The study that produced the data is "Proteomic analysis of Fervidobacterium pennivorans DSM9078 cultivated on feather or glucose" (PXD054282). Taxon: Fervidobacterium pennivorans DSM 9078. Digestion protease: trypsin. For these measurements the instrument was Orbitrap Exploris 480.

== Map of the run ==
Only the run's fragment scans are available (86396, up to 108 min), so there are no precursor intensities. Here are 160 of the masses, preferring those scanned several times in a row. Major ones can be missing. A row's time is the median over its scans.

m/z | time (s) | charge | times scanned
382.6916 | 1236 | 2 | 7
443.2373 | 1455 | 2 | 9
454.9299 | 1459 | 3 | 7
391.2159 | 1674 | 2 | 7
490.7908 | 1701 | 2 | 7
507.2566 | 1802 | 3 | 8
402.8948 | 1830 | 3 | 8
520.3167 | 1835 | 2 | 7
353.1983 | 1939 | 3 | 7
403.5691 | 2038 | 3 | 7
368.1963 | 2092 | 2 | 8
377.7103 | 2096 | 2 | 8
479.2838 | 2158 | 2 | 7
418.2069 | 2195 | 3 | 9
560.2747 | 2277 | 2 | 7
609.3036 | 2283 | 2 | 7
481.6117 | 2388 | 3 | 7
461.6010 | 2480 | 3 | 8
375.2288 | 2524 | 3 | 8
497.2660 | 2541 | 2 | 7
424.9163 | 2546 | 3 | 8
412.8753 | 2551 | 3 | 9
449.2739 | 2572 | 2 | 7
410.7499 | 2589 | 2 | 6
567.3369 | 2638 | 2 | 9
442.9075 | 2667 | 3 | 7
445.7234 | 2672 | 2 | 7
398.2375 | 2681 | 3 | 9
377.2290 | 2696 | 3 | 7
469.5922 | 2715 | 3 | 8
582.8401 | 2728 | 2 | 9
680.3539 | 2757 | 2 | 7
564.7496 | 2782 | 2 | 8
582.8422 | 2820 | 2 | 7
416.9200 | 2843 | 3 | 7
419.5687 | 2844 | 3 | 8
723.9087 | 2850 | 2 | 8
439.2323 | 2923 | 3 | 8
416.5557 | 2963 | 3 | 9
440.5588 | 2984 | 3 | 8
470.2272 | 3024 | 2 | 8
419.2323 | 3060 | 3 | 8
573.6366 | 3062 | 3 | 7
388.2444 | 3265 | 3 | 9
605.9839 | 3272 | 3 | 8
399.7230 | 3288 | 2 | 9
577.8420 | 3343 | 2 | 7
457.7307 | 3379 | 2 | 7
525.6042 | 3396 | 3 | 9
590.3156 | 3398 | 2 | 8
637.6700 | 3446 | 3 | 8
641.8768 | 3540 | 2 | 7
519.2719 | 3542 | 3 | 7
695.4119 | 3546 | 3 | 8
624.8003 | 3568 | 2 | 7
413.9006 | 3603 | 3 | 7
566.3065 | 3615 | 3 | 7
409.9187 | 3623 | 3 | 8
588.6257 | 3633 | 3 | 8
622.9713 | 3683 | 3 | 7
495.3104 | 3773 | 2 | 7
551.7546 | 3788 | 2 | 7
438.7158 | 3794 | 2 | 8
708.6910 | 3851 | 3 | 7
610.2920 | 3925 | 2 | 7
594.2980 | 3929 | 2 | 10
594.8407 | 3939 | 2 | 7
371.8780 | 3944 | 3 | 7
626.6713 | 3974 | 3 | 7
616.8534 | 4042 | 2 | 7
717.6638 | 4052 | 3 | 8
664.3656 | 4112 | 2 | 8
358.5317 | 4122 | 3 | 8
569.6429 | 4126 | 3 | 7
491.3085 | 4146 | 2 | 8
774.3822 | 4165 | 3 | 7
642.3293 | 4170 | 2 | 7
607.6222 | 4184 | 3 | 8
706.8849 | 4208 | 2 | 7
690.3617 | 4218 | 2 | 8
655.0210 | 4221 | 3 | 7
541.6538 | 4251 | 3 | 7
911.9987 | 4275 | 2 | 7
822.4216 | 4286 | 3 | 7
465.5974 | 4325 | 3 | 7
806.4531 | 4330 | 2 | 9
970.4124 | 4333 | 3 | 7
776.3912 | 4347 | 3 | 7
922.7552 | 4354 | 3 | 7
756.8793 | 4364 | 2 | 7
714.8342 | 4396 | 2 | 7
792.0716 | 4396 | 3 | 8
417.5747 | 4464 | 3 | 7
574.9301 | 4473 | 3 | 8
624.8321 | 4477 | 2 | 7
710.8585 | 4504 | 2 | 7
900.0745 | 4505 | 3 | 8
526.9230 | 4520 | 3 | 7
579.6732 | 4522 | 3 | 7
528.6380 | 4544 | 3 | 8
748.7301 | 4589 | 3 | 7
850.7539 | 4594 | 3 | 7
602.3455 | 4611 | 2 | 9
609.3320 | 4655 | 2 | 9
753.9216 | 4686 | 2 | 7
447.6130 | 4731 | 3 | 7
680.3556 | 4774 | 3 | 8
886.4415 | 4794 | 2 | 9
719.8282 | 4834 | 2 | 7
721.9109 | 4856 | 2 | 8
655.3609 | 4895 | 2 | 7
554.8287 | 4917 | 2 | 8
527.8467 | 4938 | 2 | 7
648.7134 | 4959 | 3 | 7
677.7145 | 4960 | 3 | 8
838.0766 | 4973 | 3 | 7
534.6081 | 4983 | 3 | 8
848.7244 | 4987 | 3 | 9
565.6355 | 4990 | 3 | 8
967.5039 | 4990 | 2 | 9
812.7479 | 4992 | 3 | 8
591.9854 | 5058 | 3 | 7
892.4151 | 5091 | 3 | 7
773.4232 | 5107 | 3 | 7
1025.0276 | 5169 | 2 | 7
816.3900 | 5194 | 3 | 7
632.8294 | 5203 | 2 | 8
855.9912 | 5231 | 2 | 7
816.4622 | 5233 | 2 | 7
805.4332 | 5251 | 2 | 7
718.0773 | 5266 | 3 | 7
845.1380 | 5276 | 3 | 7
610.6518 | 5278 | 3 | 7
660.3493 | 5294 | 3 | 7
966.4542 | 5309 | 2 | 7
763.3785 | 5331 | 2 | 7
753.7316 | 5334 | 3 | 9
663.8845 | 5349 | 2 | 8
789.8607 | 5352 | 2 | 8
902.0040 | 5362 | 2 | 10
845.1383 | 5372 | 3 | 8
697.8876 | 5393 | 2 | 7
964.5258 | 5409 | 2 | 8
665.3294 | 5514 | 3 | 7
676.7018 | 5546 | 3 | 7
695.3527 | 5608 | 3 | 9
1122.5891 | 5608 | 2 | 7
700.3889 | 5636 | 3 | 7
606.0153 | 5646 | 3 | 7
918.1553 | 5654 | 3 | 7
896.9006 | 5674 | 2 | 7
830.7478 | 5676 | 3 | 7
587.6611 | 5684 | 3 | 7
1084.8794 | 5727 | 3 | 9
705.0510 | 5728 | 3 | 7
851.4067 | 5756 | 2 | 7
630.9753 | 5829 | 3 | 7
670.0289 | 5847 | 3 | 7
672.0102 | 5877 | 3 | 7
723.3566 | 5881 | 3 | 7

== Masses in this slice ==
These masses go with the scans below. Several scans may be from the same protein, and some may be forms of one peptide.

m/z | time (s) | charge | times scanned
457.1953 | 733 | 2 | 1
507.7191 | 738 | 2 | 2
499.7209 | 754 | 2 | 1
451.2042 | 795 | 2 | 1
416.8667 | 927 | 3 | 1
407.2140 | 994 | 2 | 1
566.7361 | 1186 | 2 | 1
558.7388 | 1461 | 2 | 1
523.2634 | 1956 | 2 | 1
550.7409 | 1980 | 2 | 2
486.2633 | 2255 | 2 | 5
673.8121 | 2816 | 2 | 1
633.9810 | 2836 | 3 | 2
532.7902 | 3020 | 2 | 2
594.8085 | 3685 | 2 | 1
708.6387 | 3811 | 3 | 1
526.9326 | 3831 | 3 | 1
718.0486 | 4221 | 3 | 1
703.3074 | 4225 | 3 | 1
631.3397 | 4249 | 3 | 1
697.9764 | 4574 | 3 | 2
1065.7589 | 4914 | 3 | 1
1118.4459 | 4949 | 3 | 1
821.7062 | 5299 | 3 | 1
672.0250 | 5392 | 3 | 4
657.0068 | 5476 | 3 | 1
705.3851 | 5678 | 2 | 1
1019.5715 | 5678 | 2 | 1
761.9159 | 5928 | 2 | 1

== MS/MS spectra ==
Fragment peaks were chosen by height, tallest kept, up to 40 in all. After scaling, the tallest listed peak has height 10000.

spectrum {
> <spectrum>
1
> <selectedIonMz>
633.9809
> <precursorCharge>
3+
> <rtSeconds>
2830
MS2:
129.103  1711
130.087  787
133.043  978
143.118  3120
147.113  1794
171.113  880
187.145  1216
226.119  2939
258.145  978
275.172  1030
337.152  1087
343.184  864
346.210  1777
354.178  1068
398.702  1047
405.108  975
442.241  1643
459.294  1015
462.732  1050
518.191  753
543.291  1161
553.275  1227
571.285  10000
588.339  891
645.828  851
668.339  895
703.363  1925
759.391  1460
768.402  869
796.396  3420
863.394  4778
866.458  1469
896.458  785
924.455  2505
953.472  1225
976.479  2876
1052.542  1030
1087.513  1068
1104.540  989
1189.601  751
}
Candidate: ERGVEPQQLC(+57.02)DELAQK
Confidence in the match: very strong, 99%
Labelled peaks:
147.11: y1 +K
275.17: y2 +Q
346.21: y3 +A
459.29: y4 +L
588.34: y5 +E
703.36: y6 +D
863.39: y7 +C(+57.02)
976.48: y8 +L
1104.54: y9 +Q
442.24: b4
571.29: b5 +E
668.34: b6 +P
796.40: b7 +Q
398.70: b7 2+
924.46: b8 +Q
462.73: b8 2+
129.10: y1-H2O
130.09: y1-NH3
258.15: y2-NH3
343.18: y6-H2O 2+
1087.51: y9-NH3
553.28: b5-H2O
543.29: a5
768.40: a7
896.46: a8
226.12: PQ internal
354.18: PQQ internal
405.11: C(+57.02)DE internal
518.19: LC(+57.02)DE internal
133.04: Imm-C(cam)

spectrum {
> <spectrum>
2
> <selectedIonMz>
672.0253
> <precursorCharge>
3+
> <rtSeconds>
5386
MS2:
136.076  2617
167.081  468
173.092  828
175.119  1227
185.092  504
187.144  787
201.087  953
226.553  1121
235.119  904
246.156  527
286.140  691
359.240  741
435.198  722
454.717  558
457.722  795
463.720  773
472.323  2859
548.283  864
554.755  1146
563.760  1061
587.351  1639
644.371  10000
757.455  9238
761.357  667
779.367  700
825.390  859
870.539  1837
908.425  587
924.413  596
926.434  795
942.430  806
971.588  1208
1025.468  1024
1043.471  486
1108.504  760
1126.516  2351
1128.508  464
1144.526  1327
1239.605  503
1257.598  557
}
Candidate: AEPHIGSSYTTIIGDILAR
Confidence in the match: very strong, 99%
Labelled peaks:
175.12: y1 +R
246.16: y2 +A
359.24: y3 +L
472.32: y4 +I
587.35: y5 +D
644.37: y6 +G
757.46: y7 +I
870.54: y8 +I
971.59: y9 +T
201.09: b2 +AE
435.20: b4 +PH
548.28: b5 +I
779.37: b8 +GSS
942.43: b9 +Y
1043.47: b10 +T
1144.53: b11 +T
1257.60: b12 +I
761.36: b8-H2O
924.41: b9-H2O
1025.47: b10-H2O
1126.52: b11-H2O
563.76: b11-H2O 2+
1239.61: b12-H2O
173.09: a2
235.12: PH internal
286.14: IGD internal
136.08: Imm-Y

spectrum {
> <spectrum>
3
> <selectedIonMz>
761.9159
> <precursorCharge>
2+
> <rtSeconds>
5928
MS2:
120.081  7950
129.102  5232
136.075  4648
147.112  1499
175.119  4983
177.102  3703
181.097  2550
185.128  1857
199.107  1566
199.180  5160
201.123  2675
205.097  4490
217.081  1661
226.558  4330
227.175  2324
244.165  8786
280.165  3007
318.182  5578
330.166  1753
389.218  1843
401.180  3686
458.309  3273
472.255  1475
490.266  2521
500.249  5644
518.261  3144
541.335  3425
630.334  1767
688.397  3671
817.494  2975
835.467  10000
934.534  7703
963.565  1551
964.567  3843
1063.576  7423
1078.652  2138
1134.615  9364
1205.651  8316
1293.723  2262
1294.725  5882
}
Candidate: no peptide assigned

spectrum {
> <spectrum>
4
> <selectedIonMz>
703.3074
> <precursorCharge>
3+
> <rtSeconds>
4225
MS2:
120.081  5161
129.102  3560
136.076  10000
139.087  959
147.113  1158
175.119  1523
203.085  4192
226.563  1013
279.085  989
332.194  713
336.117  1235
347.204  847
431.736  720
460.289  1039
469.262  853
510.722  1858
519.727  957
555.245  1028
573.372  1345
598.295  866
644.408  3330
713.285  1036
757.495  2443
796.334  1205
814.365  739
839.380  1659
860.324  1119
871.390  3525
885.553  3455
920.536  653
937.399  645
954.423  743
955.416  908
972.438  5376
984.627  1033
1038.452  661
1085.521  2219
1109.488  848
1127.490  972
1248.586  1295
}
Candidate: MM(+15.99)GYDVFYLTGTDEHGQK
Confidence in the match: weak, 50%
Also possible: M(+15.99)MGYDVFYLTGTDEHGQK, weak, 50%
Labelled peaks, taking the likeliest candidate:
147.11: y1 +K
332.19: y3 +GQ
598.30: y5 +EH
814.37: y7 +TD
871.39: y8 +G
972.44: y9 +T
1085.52: y10 +L
1248.59: y11 +Y
279.09: b2 +MM(+15.99)
860.32: b7
129.10: y1-H2O
954.42: y9-H2O
955.42: y9-NH3
796.33: b7-CH4SO
336.12: GYD internal
120.08: Imm-F
136.08: Imm-Y

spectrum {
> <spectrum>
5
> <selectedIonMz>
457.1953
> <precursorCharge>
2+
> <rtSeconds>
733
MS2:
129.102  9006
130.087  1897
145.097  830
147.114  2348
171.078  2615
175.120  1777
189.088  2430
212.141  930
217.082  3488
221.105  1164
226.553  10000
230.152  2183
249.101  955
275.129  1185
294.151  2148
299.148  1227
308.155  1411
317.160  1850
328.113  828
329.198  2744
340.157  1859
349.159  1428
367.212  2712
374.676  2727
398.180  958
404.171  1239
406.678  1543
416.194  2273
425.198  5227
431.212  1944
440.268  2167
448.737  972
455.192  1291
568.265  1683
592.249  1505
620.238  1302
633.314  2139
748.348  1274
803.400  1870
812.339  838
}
Candidate: TDEHHM(+15.99)K
Confidence in the match: very strong, 99%
Labelled peaks:
147.11: y1 +K
294.15: y2 +M(+15.99)
431.21: y3 +H
568.27: y4 +H
349.16: y5 2+ +E
812.34: y6 +D
406.68: y6 2+
217.08: b2 +TD
620.24: b5 +EHH
129.10: y1-H2O
130.09: y1-NH3
230.15: y2-CH4SO
367.21: y3-CH4SO
633.31: y5-CH4SO
317.16: y5-CH4SO 2+
340.16: y5-H2O 2+
374.68: y6-CH4SO 2+
328.11: b3-H2O
189.09: a2
592.25: a5
425.20: parent-CH4SO 2+
404.17: EHH internal

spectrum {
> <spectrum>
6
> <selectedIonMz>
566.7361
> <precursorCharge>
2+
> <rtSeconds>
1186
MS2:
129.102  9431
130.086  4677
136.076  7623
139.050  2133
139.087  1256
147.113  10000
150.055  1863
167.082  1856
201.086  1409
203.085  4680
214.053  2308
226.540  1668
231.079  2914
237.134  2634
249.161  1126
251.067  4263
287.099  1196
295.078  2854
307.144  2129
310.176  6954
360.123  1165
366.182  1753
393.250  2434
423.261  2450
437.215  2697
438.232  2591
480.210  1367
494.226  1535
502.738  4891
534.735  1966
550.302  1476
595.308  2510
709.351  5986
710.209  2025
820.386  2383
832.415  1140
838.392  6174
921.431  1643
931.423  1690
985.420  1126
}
Candidate: M(+15.99)M(+15.99)ENGDIYK
Confidence in the match: very strong, 99%
Labelled peaks:
147.11: y1 +K
310.18: y2 +Y
423.26: y3 +I
595.31: y5 +GD
709.35: y6 +N
838.39: y7 +E
985.42: y8 +M(+15.99)
295.08: b2 +M(+15.99)M(+15.99)
710.21: b6
129.10: y1-H2O
130.09: y1-NH3
820.39: y7-H2O
921.43: y8-CH4SO
231.08: b2-CH4SO
360.12: b3-CH4SO
534.74: parent-CH4SO 2+
287.10: NGD internal
136.08: Imm-Y

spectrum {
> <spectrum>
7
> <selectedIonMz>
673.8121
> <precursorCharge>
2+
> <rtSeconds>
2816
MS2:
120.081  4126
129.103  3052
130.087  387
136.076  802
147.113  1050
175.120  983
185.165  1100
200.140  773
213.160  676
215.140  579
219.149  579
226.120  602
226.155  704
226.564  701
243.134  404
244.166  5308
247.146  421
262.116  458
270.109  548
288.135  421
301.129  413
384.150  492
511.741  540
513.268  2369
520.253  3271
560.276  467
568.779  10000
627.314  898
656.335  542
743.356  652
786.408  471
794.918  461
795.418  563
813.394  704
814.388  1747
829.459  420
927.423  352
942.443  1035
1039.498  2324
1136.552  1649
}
Candidate: GTFNNWNPGDPK
Confidence in the match: very strong, 99%
Labelled peaks:
147.11: y1 +K
244.17: y2 +P
513.27: y5 +PGD
627.31: y6 +N
813.39: y7 +W
927.42: y8 +N
129.10: y1-H2O
130.09: y1-NH3
226.16: y2-H2O
288.14: b3-H2O
270.11: PGD internal
384.15: NPGD internal
120.08: Imm-F

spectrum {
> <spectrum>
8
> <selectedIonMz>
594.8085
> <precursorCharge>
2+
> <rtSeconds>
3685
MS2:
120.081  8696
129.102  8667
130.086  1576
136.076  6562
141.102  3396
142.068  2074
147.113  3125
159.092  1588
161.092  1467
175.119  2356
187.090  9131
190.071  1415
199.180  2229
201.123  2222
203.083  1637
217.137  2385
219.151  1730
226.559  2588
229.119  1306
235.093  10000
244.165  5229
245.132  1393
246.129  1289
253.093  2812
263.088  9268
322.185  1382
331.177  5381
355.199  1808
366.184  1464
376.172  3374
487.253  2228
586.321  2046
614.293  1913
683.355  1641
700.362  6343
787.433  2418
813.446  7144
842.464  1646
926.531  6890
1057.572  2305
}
Candidate: MMLLNVNEPK
Confidence in the match: very strong, 99%
Labelled peaks:
147.11: y1 +K
244.17: y2 +P
487.25: y4 +NE
586.32: y5 +V
700.36: y6 +N
813.45: y7 +L
926.53: y8 +L
1057.57: y9 +M
263.09: b2 +MM
376.17: b3 +L
129.10: y1-H2O
130.09: y1-NH3
355.20: y3-H2O
235.09: a2
217.14: ML-CO internal
245.13: ML internal

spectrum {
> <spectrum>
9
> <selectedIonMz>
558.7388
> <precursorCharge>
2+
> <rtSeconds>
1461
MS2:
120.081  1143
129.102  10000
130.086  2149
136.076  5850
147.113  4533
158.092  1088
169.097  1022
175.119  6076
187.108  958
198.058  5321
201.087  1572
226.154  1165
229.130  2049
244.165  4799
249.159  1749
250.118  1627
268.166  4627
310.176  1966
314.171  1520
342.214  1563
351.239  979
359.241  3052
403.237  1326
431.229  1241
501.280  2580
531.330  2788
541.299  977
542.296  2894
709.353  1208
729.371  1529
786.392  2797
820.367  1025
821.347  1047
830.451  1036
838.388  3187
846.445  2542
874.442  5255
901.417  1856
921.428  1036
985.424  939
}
Against scan 6, this peptide measures about 15.99 Da lighter. Recurring here: that scan's y1, y2, y6, y7 and y8.
Candidate: MM(+15.99)ENGDIYK
Confidence in the match: moderate, 70%
Also possible: M(+15.99)MENGDIYK, very weak, 30%
Labelled peaks, taking the likeliest candidate:
147.11: y1 +K
310.18: y2 +Y
709.35: y6
838.39: y7 +E
985.42: y8 +M(+15.99)
129.10: y1-H2O
130.09: y1-NH3
921.43: y8-CH4SO
136.08: Imm-Y

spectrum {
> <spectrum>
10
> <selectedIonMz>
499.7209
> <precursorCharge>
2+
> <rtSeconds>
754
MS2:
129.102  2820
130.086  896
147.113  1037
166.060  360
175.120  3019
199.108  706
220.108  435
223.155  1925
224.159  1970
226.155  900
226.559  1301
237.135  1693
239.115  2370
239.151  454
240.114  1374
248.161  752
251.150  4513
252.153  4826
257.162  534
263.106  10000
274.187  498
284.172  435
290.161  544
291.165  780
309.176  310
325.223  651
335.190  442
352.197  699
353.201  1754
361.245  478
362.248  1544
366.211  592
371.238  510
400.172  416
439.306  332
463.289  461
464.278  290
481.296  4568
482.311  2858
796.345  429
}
Candidate: TTDEHHMK
Confidence in the match: strong, 90%
Labelled peaks:
147.11: y1 +K
796.35: y6
129.10: y1-H2O
130.09: y1-NH3

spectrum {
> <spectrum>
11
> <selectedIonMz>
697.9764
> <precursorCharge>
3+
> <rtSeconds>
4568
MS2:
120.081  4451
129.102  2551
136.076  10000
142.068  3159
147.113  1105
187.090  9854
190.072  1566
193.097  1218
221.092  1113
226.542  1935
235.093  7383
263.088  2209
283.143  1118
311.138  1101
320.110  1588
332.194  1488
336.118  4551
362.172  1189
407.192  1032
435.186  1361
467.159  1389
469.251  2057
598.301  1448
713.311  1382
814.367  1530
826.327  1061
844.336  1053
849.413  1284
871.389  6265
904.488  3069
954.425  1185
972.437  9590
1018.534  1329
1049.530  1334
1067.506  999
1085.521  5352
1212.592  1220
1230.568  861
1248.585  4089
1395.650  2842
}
Candidate: MMGYDVFYLTGTDEHGQK
Confidence in the match: very strong, 99%
Labelled peaks:
147.11: y1 +K
332.19: y3 +GQ
469.25: y4 +H
814.37: y7 +TDE
871.39: y8 +G
972.44: y9 +T
1085.52: y10 +L
1248.59: y11 +Y
1395.65: y12 +F
263.09: b2 +MM
320.11: b3 +G
844.34: b7
129.10: y1-H2O
954.43: y9-H2O
1067.51: y10-H2O
1230.57: y11-H2O
826.33: b7-H2O
235.09: a2
193.10: GY-CO internal
221.09: GY internal
283.14: FY-CO internal
311.14: FY internal
336.12: GYD internal
362.17: DVF internal
435.19: GYDV internal
467.16: MGYD internal
120.08: Imm-F
136.08: Imm-Y

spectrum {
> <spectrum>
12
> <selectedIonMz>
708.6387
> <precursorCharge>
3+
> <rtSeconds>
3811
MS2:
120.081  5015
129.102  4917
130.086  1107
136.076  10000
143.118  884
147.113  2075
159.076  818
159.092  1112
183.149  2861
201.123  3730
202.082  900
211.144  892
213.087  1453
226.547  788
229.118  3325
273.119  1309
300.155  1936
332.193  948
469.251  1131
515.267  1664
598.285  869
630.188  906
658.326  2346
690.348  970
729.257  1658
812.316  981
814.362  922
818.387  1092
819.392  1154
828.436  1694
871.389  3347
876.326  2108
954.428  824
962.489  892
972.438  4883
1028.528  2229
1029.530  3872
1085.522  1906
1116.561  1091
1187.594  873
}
Relative to scan 11, this peptide measures about 31.99 Da heavier. The peaks in common include that scan's y1, y3, y4, y7, y8, y9 and y10. Moved by the same mass: scan 11's b7 to 876.33.
Candidate: M(+15.99)M(+15.99)GYDVFYLTGTDEHGQK
Confidence in the match: very strong, 99%
Labelled peaks:
147.11: y1 +K
332.19: y3 +GQ
469.25: y4 +H
814.36: y7 +TDE
871.39: y8 +G
972.44: y9 +T
1085.52: y10 +L
630.19: b5
729.26: b6 +V
876.33: b7 +F
129.10: y1-H2O
130.09: y1-NH3
954.43: y9-H2O
159.08: TG internal
120.08: Imm-F
136.08: Imm-Y

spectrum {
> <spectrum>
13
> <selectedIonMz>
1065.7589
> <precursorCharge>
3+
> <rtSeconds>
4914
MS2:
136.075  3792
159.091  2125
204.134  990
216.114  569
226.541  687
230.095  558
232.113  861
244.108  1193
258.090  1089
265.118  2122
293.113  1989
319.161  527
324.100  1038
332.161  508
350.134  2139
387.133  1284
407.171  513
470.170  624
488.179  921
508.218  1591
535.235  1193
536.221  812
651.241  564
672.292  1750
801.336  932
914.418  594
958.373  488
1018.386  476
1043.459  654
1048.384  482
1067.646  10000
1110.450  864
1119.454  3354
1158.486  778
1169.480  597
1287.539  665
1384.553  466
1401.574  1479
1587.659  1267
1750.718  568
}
Candidate: YEGWYC(+57.02)VPC(+57.02)ETYWNEDELEHSEDGK
Confidence in the match: very strong, 99%
Labelled peaks:
204.13: y2 +GK
319.16: y3 +D
535.24: y5 +SE
672.29: y6 +H
801.34: y7 +E
914.42: y8 +L
1043.46: y9 +E
1158.49: y10 +D
1287.54: y11 +E
1401.57: y12 +N
1587.66: y13 +W
1750.72: y14 +Y
1119.45: y18 2+
293.11: b2 +YE
350.13: b3 +G
958.37: b7
1384.55: y12-NH3
1110.45: y18-H2O 2+
265.12: a2
216.11: GW-CO internal
230.10: PC(+57.02)-CO internal
244.11: GW internal
258.09: PC(+57.02) internal
324.10: YC(+57.02) internal
387.13: PC(+57.02)E internal
407.17: GWY internal
488.18: PC(+57.02)ET internal
651.24: PC(+57.02)ETY internal
136.08: Imm-Y
159.09: Imm-W

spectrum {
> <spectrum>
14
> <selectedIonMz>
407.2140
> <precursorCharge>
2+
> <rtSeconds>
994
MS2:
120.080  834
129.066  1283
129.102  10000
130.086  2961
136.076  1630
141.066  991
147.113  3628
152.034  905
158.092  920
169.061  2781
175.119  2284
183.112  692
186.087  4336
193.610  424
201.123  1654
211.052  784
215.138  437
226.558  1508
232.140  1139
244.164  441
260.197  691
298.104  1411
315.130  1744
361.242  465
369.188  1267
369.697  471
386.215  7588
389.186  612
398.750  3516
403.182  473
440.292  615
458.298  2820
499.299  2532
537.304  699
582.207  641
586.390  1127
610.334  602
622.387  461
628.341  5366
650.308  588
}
Candidate: GQEIPNR
Confidence in the match: moderate, 65%
Also possible: none of these, very weak, 35%
Labelled peaks:
175.12: y1 +R
386.22: y3 +PN
499.30: y4 +I
628.34: y5 +E
186.09: b2 +GQ
315.13: b3 +E
369.19: y3-NH3
610.33: y5-H2O
369.70: y6-H2O 2+
169.06: b2-NH3
298.10: b3-NH3
158.09: a2

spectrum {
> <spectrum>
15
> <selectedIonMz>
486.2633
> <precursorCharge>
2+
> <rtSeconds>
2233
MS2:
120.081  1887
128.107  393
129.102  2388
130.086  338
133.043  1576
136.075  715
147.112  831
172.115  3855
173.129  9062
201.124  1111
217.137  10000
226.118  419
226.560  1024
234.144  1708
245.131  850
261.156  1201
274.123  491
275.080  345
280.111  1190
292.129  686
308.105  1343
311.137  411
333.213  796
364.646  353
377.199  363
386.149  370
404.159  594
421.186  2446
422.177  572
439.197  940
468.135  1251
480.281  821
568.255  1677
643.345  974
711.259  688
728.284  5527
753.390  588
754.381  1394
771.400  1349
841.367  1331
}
Candidate: TVQYFVSK
Confidence in the match: very strong, 99%
Labelled peaks:
147.11: y1 +K
234.14: y2 +S
333.21: y3 +V
480.28: y4 +F
643.35: y5 +Y
771.40: y6 +Q
201.12: b2 +TV
129.10: y1-H2O
130.09: y1-NH3
753.39: y6-H2O
754.38: y6-NH3
377.20: y6-H2O 2+
173.13: a2
439.20: QYF internal
120.08: Imm-F
136.08: Imm-Y
Another precursor seems to contribute: MIC(+57.02)FC(+57.02)NK (2+, m/z 486.71): b2 245.13, y2 261.16, y3 421.19, y4 568.26, y5 728.28, y6 841.37

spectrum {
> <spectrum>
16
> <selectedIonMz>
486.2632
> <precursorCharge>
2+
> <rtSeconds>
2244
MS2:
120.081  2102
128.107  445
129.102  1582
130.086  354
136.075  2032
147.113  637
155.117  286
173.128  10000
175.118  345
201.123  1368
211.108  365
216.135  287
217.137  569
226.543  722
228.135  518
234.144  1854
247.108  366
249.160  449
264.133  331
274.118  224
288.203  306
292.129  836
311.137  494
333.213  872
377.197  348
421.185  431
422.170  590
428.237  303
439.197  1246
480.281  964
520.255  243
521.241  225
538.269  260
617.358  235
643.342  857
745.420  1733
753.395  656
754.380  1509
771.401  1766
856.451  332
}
The same precursor as scan 15 and at about the same time. The peaks in common include that scan's b2, y1, y2, y3, y4, y5 and y6.
Candidate: TVQYFVSK
Confidence in the match: very strong, 99%
Labelled peaks:
147.11: y1 +K
234.14: y2 +S
333.21: y3 +V
480.28: y4 +F
643.34: y5 +Y
771.40: y6 +Q
201.12: b2 +TV
129.10: y1-H2O
130.09: y1-NH3
216.14: y2-H2O
753.40: y6-H2O
754.38: y6-NH3
377.20: y6-H2O 2+
173.13: a2
228.14: VQ internal
264.13: QY-CO internal
292.13: QY internal
311.14: YF internal
439.20: QYF internal
538.27: VQYF internal
120.08: Imm-F
136.08: Imm-Y

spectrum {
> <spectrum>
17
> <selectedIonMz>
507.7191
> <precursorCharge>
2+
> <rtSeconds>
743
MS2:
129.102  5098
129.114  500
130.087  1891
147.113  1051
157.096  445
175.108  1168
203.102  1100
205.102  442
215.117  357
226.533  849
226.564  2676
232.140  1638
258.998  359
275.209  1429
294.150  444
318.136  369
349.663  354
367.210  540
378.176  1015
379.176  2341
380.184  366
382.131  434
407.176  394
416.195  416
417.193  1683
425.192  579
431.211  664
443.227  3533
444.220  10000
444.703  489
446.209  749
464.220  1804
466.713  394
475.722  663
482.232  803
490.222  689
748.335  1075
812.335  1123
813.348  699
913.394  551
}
Against scan 5, the neutral mass is about 101.05 Da heavier. Shared peaks include scan 5's y1, y2, y3 and y6. Shifted by that mass: that scan's b2 to 318.14 (b3 here).
Candidate: TTDEHHM(+15.99)K
Confidence in the match: very strong, 99%
Labelled peaks:
147.11: y1 +K
294.15: y2 +M(+15.99)
431.21: y3 +H
812.34: y6 +DEH
913.39: y7 +T
203.10: b2 +TT
318.14: b3 +D
129.10: y1-H2O
130.09: y1-NH3
367.21: y3-CH4SO
175.11: a2
475.72: parent-CH4SO 2+

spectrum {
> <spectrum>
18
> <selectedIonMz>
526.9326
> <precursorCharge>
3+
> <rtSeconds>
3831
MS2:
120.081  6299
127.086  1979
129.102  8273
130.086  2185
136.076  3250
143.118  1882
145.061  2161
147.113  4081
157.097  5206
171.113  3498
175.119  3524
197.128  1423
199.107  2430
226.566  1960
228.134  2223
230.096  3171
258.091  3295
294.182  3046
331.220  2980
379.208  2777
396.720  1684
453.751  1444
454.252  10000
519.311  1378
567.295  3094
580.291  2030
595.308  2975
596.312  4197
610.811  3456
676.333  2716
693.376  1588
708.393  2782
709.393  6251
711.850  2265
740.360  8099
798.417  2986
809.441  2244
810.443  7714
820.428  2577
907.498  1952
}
Candidate: VGAMSPSVWFADRR
Confidence in the match: very strong, 99%
Labelled peaks:
175.12: y1 +R
331.22: y2 +R
567.30: y9 2+
610.81: y10 2+ +S
676.33: y11 2+ +M
711.85: y12 2+ +A
740.36: y13 2+ +G
157.10: b2 +VG
228.13: b3 +A
129.10: a2
120.08: Imm-F

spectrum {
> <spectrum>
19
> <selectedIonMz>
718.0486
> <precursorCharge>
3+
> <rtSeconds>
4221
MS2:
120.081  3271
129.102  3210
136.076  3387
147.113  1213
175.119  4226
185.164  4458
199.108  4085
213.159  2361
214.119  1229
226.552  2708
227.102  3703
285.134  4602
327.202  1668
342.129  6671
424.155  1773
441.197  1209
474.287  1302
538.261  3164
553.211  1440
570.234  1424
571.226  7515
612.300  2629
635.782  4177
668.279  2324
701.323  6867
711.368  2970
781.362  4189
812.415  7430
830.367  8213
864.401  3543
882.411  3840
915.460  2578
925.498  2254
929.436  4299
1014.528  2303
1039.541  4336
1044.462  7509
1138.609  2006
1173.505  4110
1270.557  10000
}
Candidate: VLNVDKDMVVNITVNHWR
Confidence in the match: very strong, 99%
Labelled peaks:
175.12: y1 +R
612.30: y4 +NHW
711.37: y5 +V
812.42: y6 +T
925.50: y7 +I
1039.54: y8 +N
1138.61: y9 +V
213.16: b2 +VL
327.20: b3 +N
915.46: b8
1014.53: b9 +V
185.16: a2

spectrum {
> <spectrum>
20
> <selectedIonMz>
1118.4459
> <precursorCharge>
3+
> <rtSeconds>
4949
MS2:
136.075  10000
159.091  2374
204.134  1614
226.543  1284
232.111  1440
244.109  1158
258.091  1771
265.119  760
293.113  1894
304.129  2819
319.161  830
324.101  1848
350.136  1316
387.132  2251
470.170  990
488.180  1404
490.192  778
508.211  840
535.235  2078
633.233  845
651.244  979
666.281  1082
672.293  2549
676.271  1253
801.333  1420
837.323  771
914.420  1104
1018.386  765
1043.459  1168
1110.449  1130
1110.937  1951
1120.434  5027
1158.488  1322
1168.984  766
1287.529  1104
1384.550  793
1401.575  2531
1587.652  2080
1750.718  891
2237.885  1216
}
Compared with scan 13, this peptide measures about 158.06 Da heavier. The peaks in common include that scan's y7, y8, y9, y10, y11, y12, y13 and y14.
Candidate: GTYEGWYC(+57.02)VPC(+57.02)ETYWNEDELEHSEDGK
Confidence in the match: very strong, 99%
Labelled peaks:
204.13: y2 +GK
319.16: y3 +D
535.24: y5 +SE
672.29: y6 +H
801.33: y7 +E
914.42: y8 +L
1043.46: y9 +E
1158.49: y10 +D
1287.53: y11 +E
1401.58: y12 +N
1587.65: y13 +W
1750.72: y14 +Y
2237.89: y18
1168.98: y19 2+ +V
1384.55: y12-NH3
1110.45: y18-H2O 2+
1110.94: y18-NH3 2+
304.13: b3-H2O
490.19: b5-H2O
676.27: b6-H2O
244.11: GW internal
258.09: PC(+57.02) internal
265.12: TY internal
293.11: YE internal
324.10: YC(+57.02) internal
350.14: YEG internal
387.13: PC(+57.02)E internal
488.18: PC(+57.02)ET internal
651.24: PC(+57.02)ETY internal
837.32: PC(+57.02)ETYW internal
136.08: Imm-Y
159.09: Imm-W

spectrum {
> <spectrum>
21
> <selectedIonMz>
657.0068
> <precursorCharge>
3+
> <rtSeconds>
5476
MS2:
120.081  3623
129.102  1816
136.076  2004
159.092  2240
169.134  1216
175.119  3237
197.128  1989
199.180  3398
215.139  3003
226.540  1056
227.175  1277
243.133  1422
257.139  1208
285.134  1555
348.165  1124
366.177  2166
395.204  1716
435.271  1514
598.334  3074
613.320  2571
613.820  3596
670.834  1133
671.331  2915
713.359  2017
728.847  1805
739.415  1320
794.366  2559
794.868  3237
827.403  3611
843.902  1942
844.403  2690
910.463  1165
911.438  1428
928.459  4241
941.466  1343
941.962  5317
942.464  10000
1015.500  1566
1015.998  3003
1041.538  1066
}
Candidate: ELWKELEITNDYFIR
Confidence in the match: very strong, 99%
Labelled peaks:
175.12: y1 +R
435.27: y3 +FI
598.33: y4 +Y
713.36: y5 +D
827.40: y6 +N
928.46: y7 +T
1041.54: y8 +I
243.13: b2 +EL
910.46: b7-H2O
215.14: a2
120.08: Imm-F
136.08: Imm-Y
159.09: Imm-W

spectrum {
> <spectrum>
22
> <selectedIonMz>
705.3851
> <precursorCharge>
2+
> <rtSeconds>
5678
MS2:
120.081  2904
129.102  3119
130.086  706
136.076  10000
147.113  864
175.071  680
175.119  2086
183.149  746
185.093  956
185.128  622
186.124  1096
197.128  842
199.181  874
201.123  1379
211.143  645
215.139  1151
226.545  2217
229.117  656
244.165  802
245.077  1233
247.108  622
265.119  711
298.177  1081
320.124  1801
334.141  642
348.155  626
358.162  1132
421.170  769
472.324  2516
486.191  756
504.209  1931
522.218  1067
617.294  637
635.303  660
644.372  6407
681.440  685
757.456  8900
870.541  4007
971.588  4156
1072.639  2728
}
Compared with scan 2, the neutral mass is about 604.30 Da lighter. Shared peaks include that scan's y1, y4, y6, y7, y8 and y9. Shifted by that mass: scan 2's b8 to 175.07 (b2 here).
Candidate: SSYTTIIGDILAR
Confidence in the match: very strong, 99%
Labelled peaks:
175.12: y1 +R
472.32: y4 +ILA
644.37: y6 +GD
757.46: y7 +I
870.54: y8 +I
971.59: y9 +T
1072.64: y10 +T
175.07: b2 +SS
320.12: b3-H2O
421.17: b4-H2O
522.22: b5-H2O
635.30: b6-H2O
185.13: LA internal
197.13: TI-H2O internal
201.12: DI-CO internal
215.14: TI internal
229.12: DI internal
247.11: YT-H2O internal
265.12: YT internal
136.08: Imm-Y

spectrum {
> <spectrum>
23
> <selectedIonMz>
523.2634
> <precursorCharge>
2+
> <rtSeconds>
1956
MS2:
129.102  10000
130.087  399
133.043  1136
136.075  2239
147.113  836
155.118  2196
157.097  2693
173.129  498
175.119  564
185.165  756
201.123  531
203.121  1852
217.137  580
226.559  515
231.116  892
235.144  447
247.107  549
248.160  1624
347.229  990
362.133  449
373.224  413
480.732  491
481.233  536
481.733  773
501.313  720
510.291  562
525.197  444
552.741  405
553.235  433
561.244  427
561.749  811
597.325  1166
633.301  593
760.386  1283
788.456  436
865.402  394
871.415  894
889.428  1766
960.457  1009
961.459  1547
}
Candidate: GVEYSYVTK
Confidence in the match: very strong, 99%
Labelled peaks:
147.11: y1 +K
248.16: y2 +T
347.23: y3 +V
510.29: y4 +Y
597.33: y5 +S
760.39: y6 +Y
889.43: y7 +E
157.10: b2 +GV
130.09: y1-NH3
871.42: y7-H2O
129.10: a2
173.13: VT-CO internal
201.12: VT internal
136.08: Imm-Y

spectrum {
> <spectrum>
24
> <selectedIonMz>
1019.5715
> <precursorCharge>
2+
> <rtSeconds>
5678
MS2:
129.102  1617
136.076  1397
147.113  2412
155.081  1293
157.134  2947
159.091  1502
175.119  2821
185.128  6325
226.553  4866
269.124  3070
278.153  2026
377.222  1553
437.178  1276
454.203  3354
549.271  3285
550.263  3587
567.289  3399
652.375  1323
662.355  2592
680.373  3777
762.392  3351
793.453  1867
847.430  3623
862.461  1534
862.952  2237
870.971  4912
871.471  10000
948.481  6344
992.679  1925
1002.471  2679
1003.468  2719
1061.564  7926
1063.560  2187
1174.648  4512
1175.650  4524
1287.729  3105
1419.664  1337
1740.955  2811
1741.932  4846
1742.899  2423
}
Candidate: no reliable match

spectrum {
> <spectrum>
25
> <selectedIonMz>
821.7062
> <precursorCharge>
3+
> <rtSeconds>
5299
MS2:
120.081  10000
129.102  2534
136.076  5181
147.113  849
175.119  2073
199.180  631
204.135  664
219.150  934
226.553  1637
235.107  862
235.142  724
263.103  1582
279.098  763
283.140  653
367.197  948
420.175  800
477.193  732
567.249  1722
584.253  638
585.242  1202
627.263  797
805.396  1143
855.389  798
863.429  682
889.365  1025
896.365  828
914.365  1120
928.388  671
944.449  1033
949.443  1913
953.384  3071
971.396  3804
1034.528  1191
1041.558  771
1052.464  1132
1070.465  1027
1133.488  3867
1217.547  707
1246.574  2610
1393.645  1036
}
Candidate: unknown

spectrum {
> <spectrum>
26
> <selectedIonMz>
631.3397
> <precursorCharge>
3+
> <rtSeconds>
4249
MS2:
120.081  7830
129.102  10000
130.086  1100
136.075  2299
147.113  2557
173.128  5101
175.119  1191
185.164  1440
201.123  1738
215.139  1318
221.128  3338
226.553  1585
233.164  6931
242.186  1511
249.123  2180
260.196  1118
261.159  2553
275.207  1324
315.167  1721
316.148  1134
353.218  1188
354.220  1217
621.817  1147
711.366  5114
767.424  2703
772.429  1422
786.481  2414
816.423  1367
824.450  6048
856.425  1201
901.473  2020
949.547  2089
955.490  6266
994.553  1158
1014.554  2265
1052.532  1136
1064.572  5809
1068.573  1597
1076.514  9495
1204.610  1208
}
Candidate: FIVNTLKPYIDEHFR
Confidence in the match: strong, 90%
Labelled peaks:
175.12: y1 +R
1076.51: y8
1204.61: y9 +K
816.42: y13 2+
261.16: b2 +FI
233.16: a2
315.17: VNT internal
120.08: Imm-F
136.08: Imm-Y

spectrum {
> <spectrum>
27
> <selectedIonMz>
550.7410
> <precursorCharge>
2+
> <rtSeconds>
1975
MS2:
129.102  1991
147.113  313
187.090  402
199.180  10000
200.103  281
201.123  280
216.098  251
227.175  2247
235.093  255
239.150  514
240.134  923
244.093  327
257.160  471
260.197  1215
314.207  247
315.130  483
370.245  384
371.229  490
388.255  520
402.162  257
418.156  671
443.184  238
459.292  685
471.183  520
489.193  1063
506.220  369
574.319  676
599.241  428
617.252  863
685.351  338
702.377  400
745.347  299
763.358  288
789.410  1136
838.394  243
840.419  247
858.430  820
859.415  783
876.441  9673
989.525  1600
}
Candidate: MMENGDIYK
Confidence in the match: moderate, 70%
Also possible: MMGDDYAAVK, very weak, 15%; none of these, very weak, 15%
Labelled peaks, taking the likeliest candidate:
147.11: y1 +K
838.39: y7
129.10: y1-H2O
235.09: a2

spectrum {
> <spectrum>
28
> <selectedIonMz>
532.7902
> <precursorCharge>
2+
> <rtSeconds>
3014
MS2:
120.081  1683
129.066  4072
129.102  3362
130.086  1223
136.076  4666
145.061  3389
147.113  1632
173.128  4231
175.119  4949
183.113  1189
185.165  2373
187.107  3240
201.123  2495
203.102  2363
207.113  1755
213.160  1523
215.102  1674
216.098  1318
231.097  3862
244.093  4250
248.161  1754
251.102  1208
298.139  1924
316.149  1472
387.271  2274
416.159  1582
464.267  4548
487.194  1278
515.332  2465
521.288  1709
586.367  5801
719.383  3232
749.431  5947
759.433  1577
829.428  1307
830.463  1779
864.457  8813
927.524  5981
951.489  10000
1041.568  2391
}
Candidate: LSDYAQLVR
Confidence in the match: very strong, 99%
Labelled peaks:
175.12: y1 +R
387.27: y3 +LV
515.33: y4 +Q
586.37: y5 +A
749.43: y6 +Y
864.46: y7 +D
951.49: y8 +S
201.12: b2 +LS
316.15: b3 +D
183.11: b2-H2O
298.14: b3-H2O
173.13: a2
185.17: LV-CO internal
213.16: LV internal
136.08: Imm-Y

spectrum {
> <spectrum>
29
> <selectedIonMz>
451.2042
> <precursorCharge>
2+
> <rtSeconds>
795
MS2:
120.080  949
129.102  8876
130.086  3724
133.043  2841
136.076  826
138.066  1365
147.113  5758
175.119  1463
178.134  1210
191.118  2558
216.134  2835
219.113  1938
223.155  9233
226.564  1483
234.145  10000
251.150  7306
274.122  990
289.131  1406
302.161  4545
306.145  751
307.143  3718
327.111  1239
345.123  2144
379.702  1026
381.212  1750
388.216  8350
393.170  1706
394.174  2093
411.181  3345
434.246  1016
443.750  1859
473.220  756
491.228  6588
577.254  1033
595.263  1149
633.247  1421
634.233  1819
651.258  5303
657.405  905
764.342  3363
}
Candidate: HLC(+57.02)PSC(+57.02)K
Confidence in the match: very strong, 99%
Labelled peaks:
147.11: y1 +K
307.14: y2 +C(+57.02)
394.17: y3 +S
491.23: y4 +P
651.26: y5 +C(+57.02)
764.34: y6 +L
251.15: b2 +HL
411.18: b3 +C(+57.02)
595.26: b5 +PS
129.10: y1-H2O
130.09: y1-NH3
473.22: y4-H2O
633.25: y5-H2O
634.23: y5-NH3
393.17: b3-H2O
577.25: b5-H2O
289.13: b5-H2O 2+
223.16: a2
274.12: LC(+57.02) internal
327.11: C(+57.02)PS-H2O internal
345.12: C(+57.02)PS internal
133.04: Imm-C(cam)

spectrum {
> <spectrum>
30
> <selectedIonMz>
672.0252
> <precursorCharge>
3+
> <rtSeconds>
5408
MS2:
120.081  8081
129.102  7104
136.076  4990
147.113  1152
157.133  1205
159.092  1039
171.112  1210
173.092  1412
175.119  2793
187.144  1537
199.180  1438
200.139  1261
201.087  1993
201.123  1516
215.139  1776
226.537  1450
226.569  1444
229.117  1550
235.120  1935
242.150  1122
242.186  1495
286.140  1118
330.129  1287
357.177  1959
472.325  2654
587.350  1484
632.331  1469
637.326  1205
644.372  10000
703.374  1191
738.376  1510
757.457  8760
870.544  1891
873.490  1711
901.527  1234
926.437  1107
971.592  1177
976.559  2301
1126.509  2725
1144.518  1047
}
Same precursor as scan 2 and at about the same time. Shared peaks include scan 2's b11, y1, y4, y5, y6, y7, y8 and y9.
Candidate: AEPHIGSSYTTIIGDILAR
Confidence in the match: strong, 90%
Labelled peaks:
175.12: y1 +R
472.33: y4 +ILA
587.35: y5 +D
644.37: y6 +G
757.46: y7 +I
870.54: y8 +I
971.59: y9 +T
201.09: b2 +AE
1144.52: b11
1126.51: b11-H2O
173.09: a2
171.11: IG internal
187.14: TI-CO internal
201.12: DI-CO internal
215.14: TI internal
229.12: DI internal
235.12: PH internal
286.14: IGD internal
136.08: Imm-Y

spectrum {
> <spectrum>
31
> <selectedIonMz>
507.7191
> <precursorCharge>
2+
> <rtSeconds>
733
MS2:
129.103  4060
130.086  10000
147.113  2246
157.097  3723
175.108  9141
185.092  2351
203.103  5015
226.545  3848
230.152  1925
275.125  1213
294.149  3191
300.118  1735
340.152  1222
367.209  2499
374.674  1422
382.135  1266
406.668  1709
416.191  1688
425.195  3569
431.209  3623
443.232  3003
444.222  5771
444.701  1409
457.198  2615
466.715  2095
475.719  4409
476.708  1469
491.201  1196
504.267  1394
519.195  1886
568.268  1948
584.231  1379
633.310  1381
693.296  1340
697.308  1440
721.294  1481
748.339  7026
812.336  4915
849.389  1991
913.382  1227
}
The same precursor as scan 17 and at about the same time. The peaks in common include scan 17's b2, y1, y2, y3, y6 and y7.
Candidate: TTDEHHM(+15.99)K
Confidence in the match: very strong, 99%
Labelled peaks:
147.11: y1 +K
294.15: y2 +M(+15.99)
431.21: y3 +H
568.27: y4 +H
697.31: y5 +E
812.34: y6 +D
406.67: y6 2+
913.38: y7 +T
457.20: y7 2+
203.10: b2 +TT
584.23: b5 +DEH
721.29: b6 +H
129.10: y1-H2O
130.09: y1-NH3
230.15: y2-CH4SO
367.21: y3-CH4SO
504.27: y4-CH4SO
633.31: y5-CH4SO
340.15: y5-H2O 2+
748.34: y6-CH4SO
374.67: y6-CH4SO 2+
849.39: y7-CH4SO
425.20: y7-CH4SO 2+
185.09: b2-H2O
300.12: b3-H2O
175.11: a2
693.30: a6
475.72: parent-CH4SO 2+
275.13: HH internal
382.14: DEH internal
519.20: DEHH internal

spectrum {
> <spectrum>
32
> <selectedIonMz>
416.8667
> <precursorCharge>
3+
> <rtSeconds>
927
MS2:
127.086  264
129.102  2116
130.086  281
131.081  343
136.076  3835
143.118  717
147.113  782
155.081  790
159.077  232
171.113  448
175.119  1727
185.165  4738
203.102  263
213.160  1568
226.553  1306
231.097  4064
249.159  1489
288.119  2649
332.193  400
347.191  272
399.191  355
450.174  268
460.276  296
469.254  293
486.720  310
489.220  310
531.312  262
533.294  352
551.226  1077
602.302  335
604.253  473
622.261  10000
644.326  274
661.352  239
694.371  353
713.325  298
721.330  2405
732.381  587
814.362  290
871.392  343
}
Compared with scan 11, this peptide measures about 843.33 Da lighter. Recurring here: scan 11's y1, y3, y4, y7 and y8.
Candidate: YLTGTDEHGQK
Confidence in the match: strong, 95%
Labelled peaks:
147.11: y1 +K
332.19: y3 +GQ
469.25: y4 +H
713.33: y6 +DE
814.36: y7 +T
871.39: y8 +G
486.72: y9 2+ +T
129.10: y1-H2O
130.09: y1-NH3
249.16: a2
136.08: Imm-Y

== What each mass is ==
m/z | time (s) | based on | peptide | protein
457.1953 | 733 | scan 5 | TDEHHM(+15.99)K | metG
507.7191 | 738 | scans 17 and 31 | TTDEHHM(+15.99)K | metG
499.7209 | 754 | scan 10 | TTDEHHMK | metG
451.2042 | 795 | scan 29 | HLC(+57.02)PSC(+57.02)K | metG
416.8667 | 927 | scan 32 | YLTGTDEHGQK | metG
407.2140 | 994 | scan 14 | GQEIPNR (uncertain) | Hydrolase of alpha/beta superfamily (H9UAB9), if the peptide is right
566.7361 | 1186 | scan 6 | M(+15.99)M(+15.99)ENGDIYK | metG
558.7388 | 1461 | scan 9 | MM(+15.99)ENGDIYK (site uncertain) | metG
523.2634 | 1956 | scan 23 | GVEYSYVTK | Arabinose efflux permease family protein (H9UDA5)
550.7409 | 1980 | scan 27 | MMENGDIYK (uncertain) | metG, if the peptide is right
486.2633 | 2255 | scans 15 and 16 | TVQYFVSK | metG
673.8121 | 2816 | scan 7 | GTFNNWNPGDPK | Hydrolase of alpha/beta superfamily (H9UAB9)
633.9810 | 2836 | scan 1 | ERGVEPQQLC(+57.02)DELAQK | metG
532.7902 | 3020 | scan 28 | LSDYAQLVR | Arabinose efflux permease family protein (H9UDA5)
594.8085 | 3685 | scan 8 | MMLLNVNEPK | Arabinose efflux permease family protein (H9UDA5)
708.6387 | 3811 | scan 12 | M(+15.99)M(+15.99)GYDVFYLTGTDEHGQK | metG
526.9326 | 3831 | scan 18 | VGAMSPSVWFADRR | Hydrolase of alpha/beta superfamily (H9UAB9)
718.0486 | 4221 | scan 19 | VLNVDKDMVVNITVNHWR | Hydrolase of alpha/beta superfamily (H9UAB9)
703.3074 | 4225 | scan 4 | MM(+15.99)GYDVFYLTGTDEHGQK (site uncertain) | metG
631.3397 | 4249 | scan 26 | FIVNTLKPYIDEHFR | Hydrolase of alpha/beta superfamily (H9UAB9)
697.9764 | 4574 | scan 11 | MMGYDVFYLTGTDEHGQK | metG
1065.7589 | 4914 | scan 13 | YEGWYC(+57.02)VPC(+57.02)ETYWNEDELEHSEDGK | metG
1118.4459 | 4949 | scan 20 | GTYEGWYC(+57.02)VPC(+57.02)ETYWNEDELEHSEDGK | metG
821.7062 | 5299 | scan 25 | unknown | -
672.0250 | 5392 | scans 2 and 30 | AEPHIGSSYTTIIGDILAR | metG
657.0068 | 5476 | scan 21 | ELWKELEITNDYFIR | metG
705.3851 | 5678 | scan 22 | SSYTTIIGDILAR | metG
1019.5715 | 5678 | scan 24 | unknown | -
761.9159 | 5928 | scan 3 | unknown | -

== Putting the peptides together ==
- Scans 1, 2, 4, 5, 6, 9, 10, 11, 12, 13, 15, 16, 17, 20, 21, 22, 29, 30, 31 and 32: 13 peptides of Methionine--tRNA ligase (metG, H9UC66). These scans cover residues 15-33, 37-54, 61-76 and 79-152 of its 653 residues. Scan 27 may belong here too.
- Scans 7, 18, 19 and 26: 4 peptides of Hydrolase of alpha/beta superfamily (Ferpe_0321, H9UAB9). These scans cover residues 53-64, 109-126, 252-266 and 300-313 of its 392 residues. Scan 14 may belong here too.
- Scans 8, 23 and 28: 3 peptides of Arabinose efflux permease family protein (Ferpe_1427, H9UDA5). These scans cover residues 201-218 and 348-357 of its 449 residues.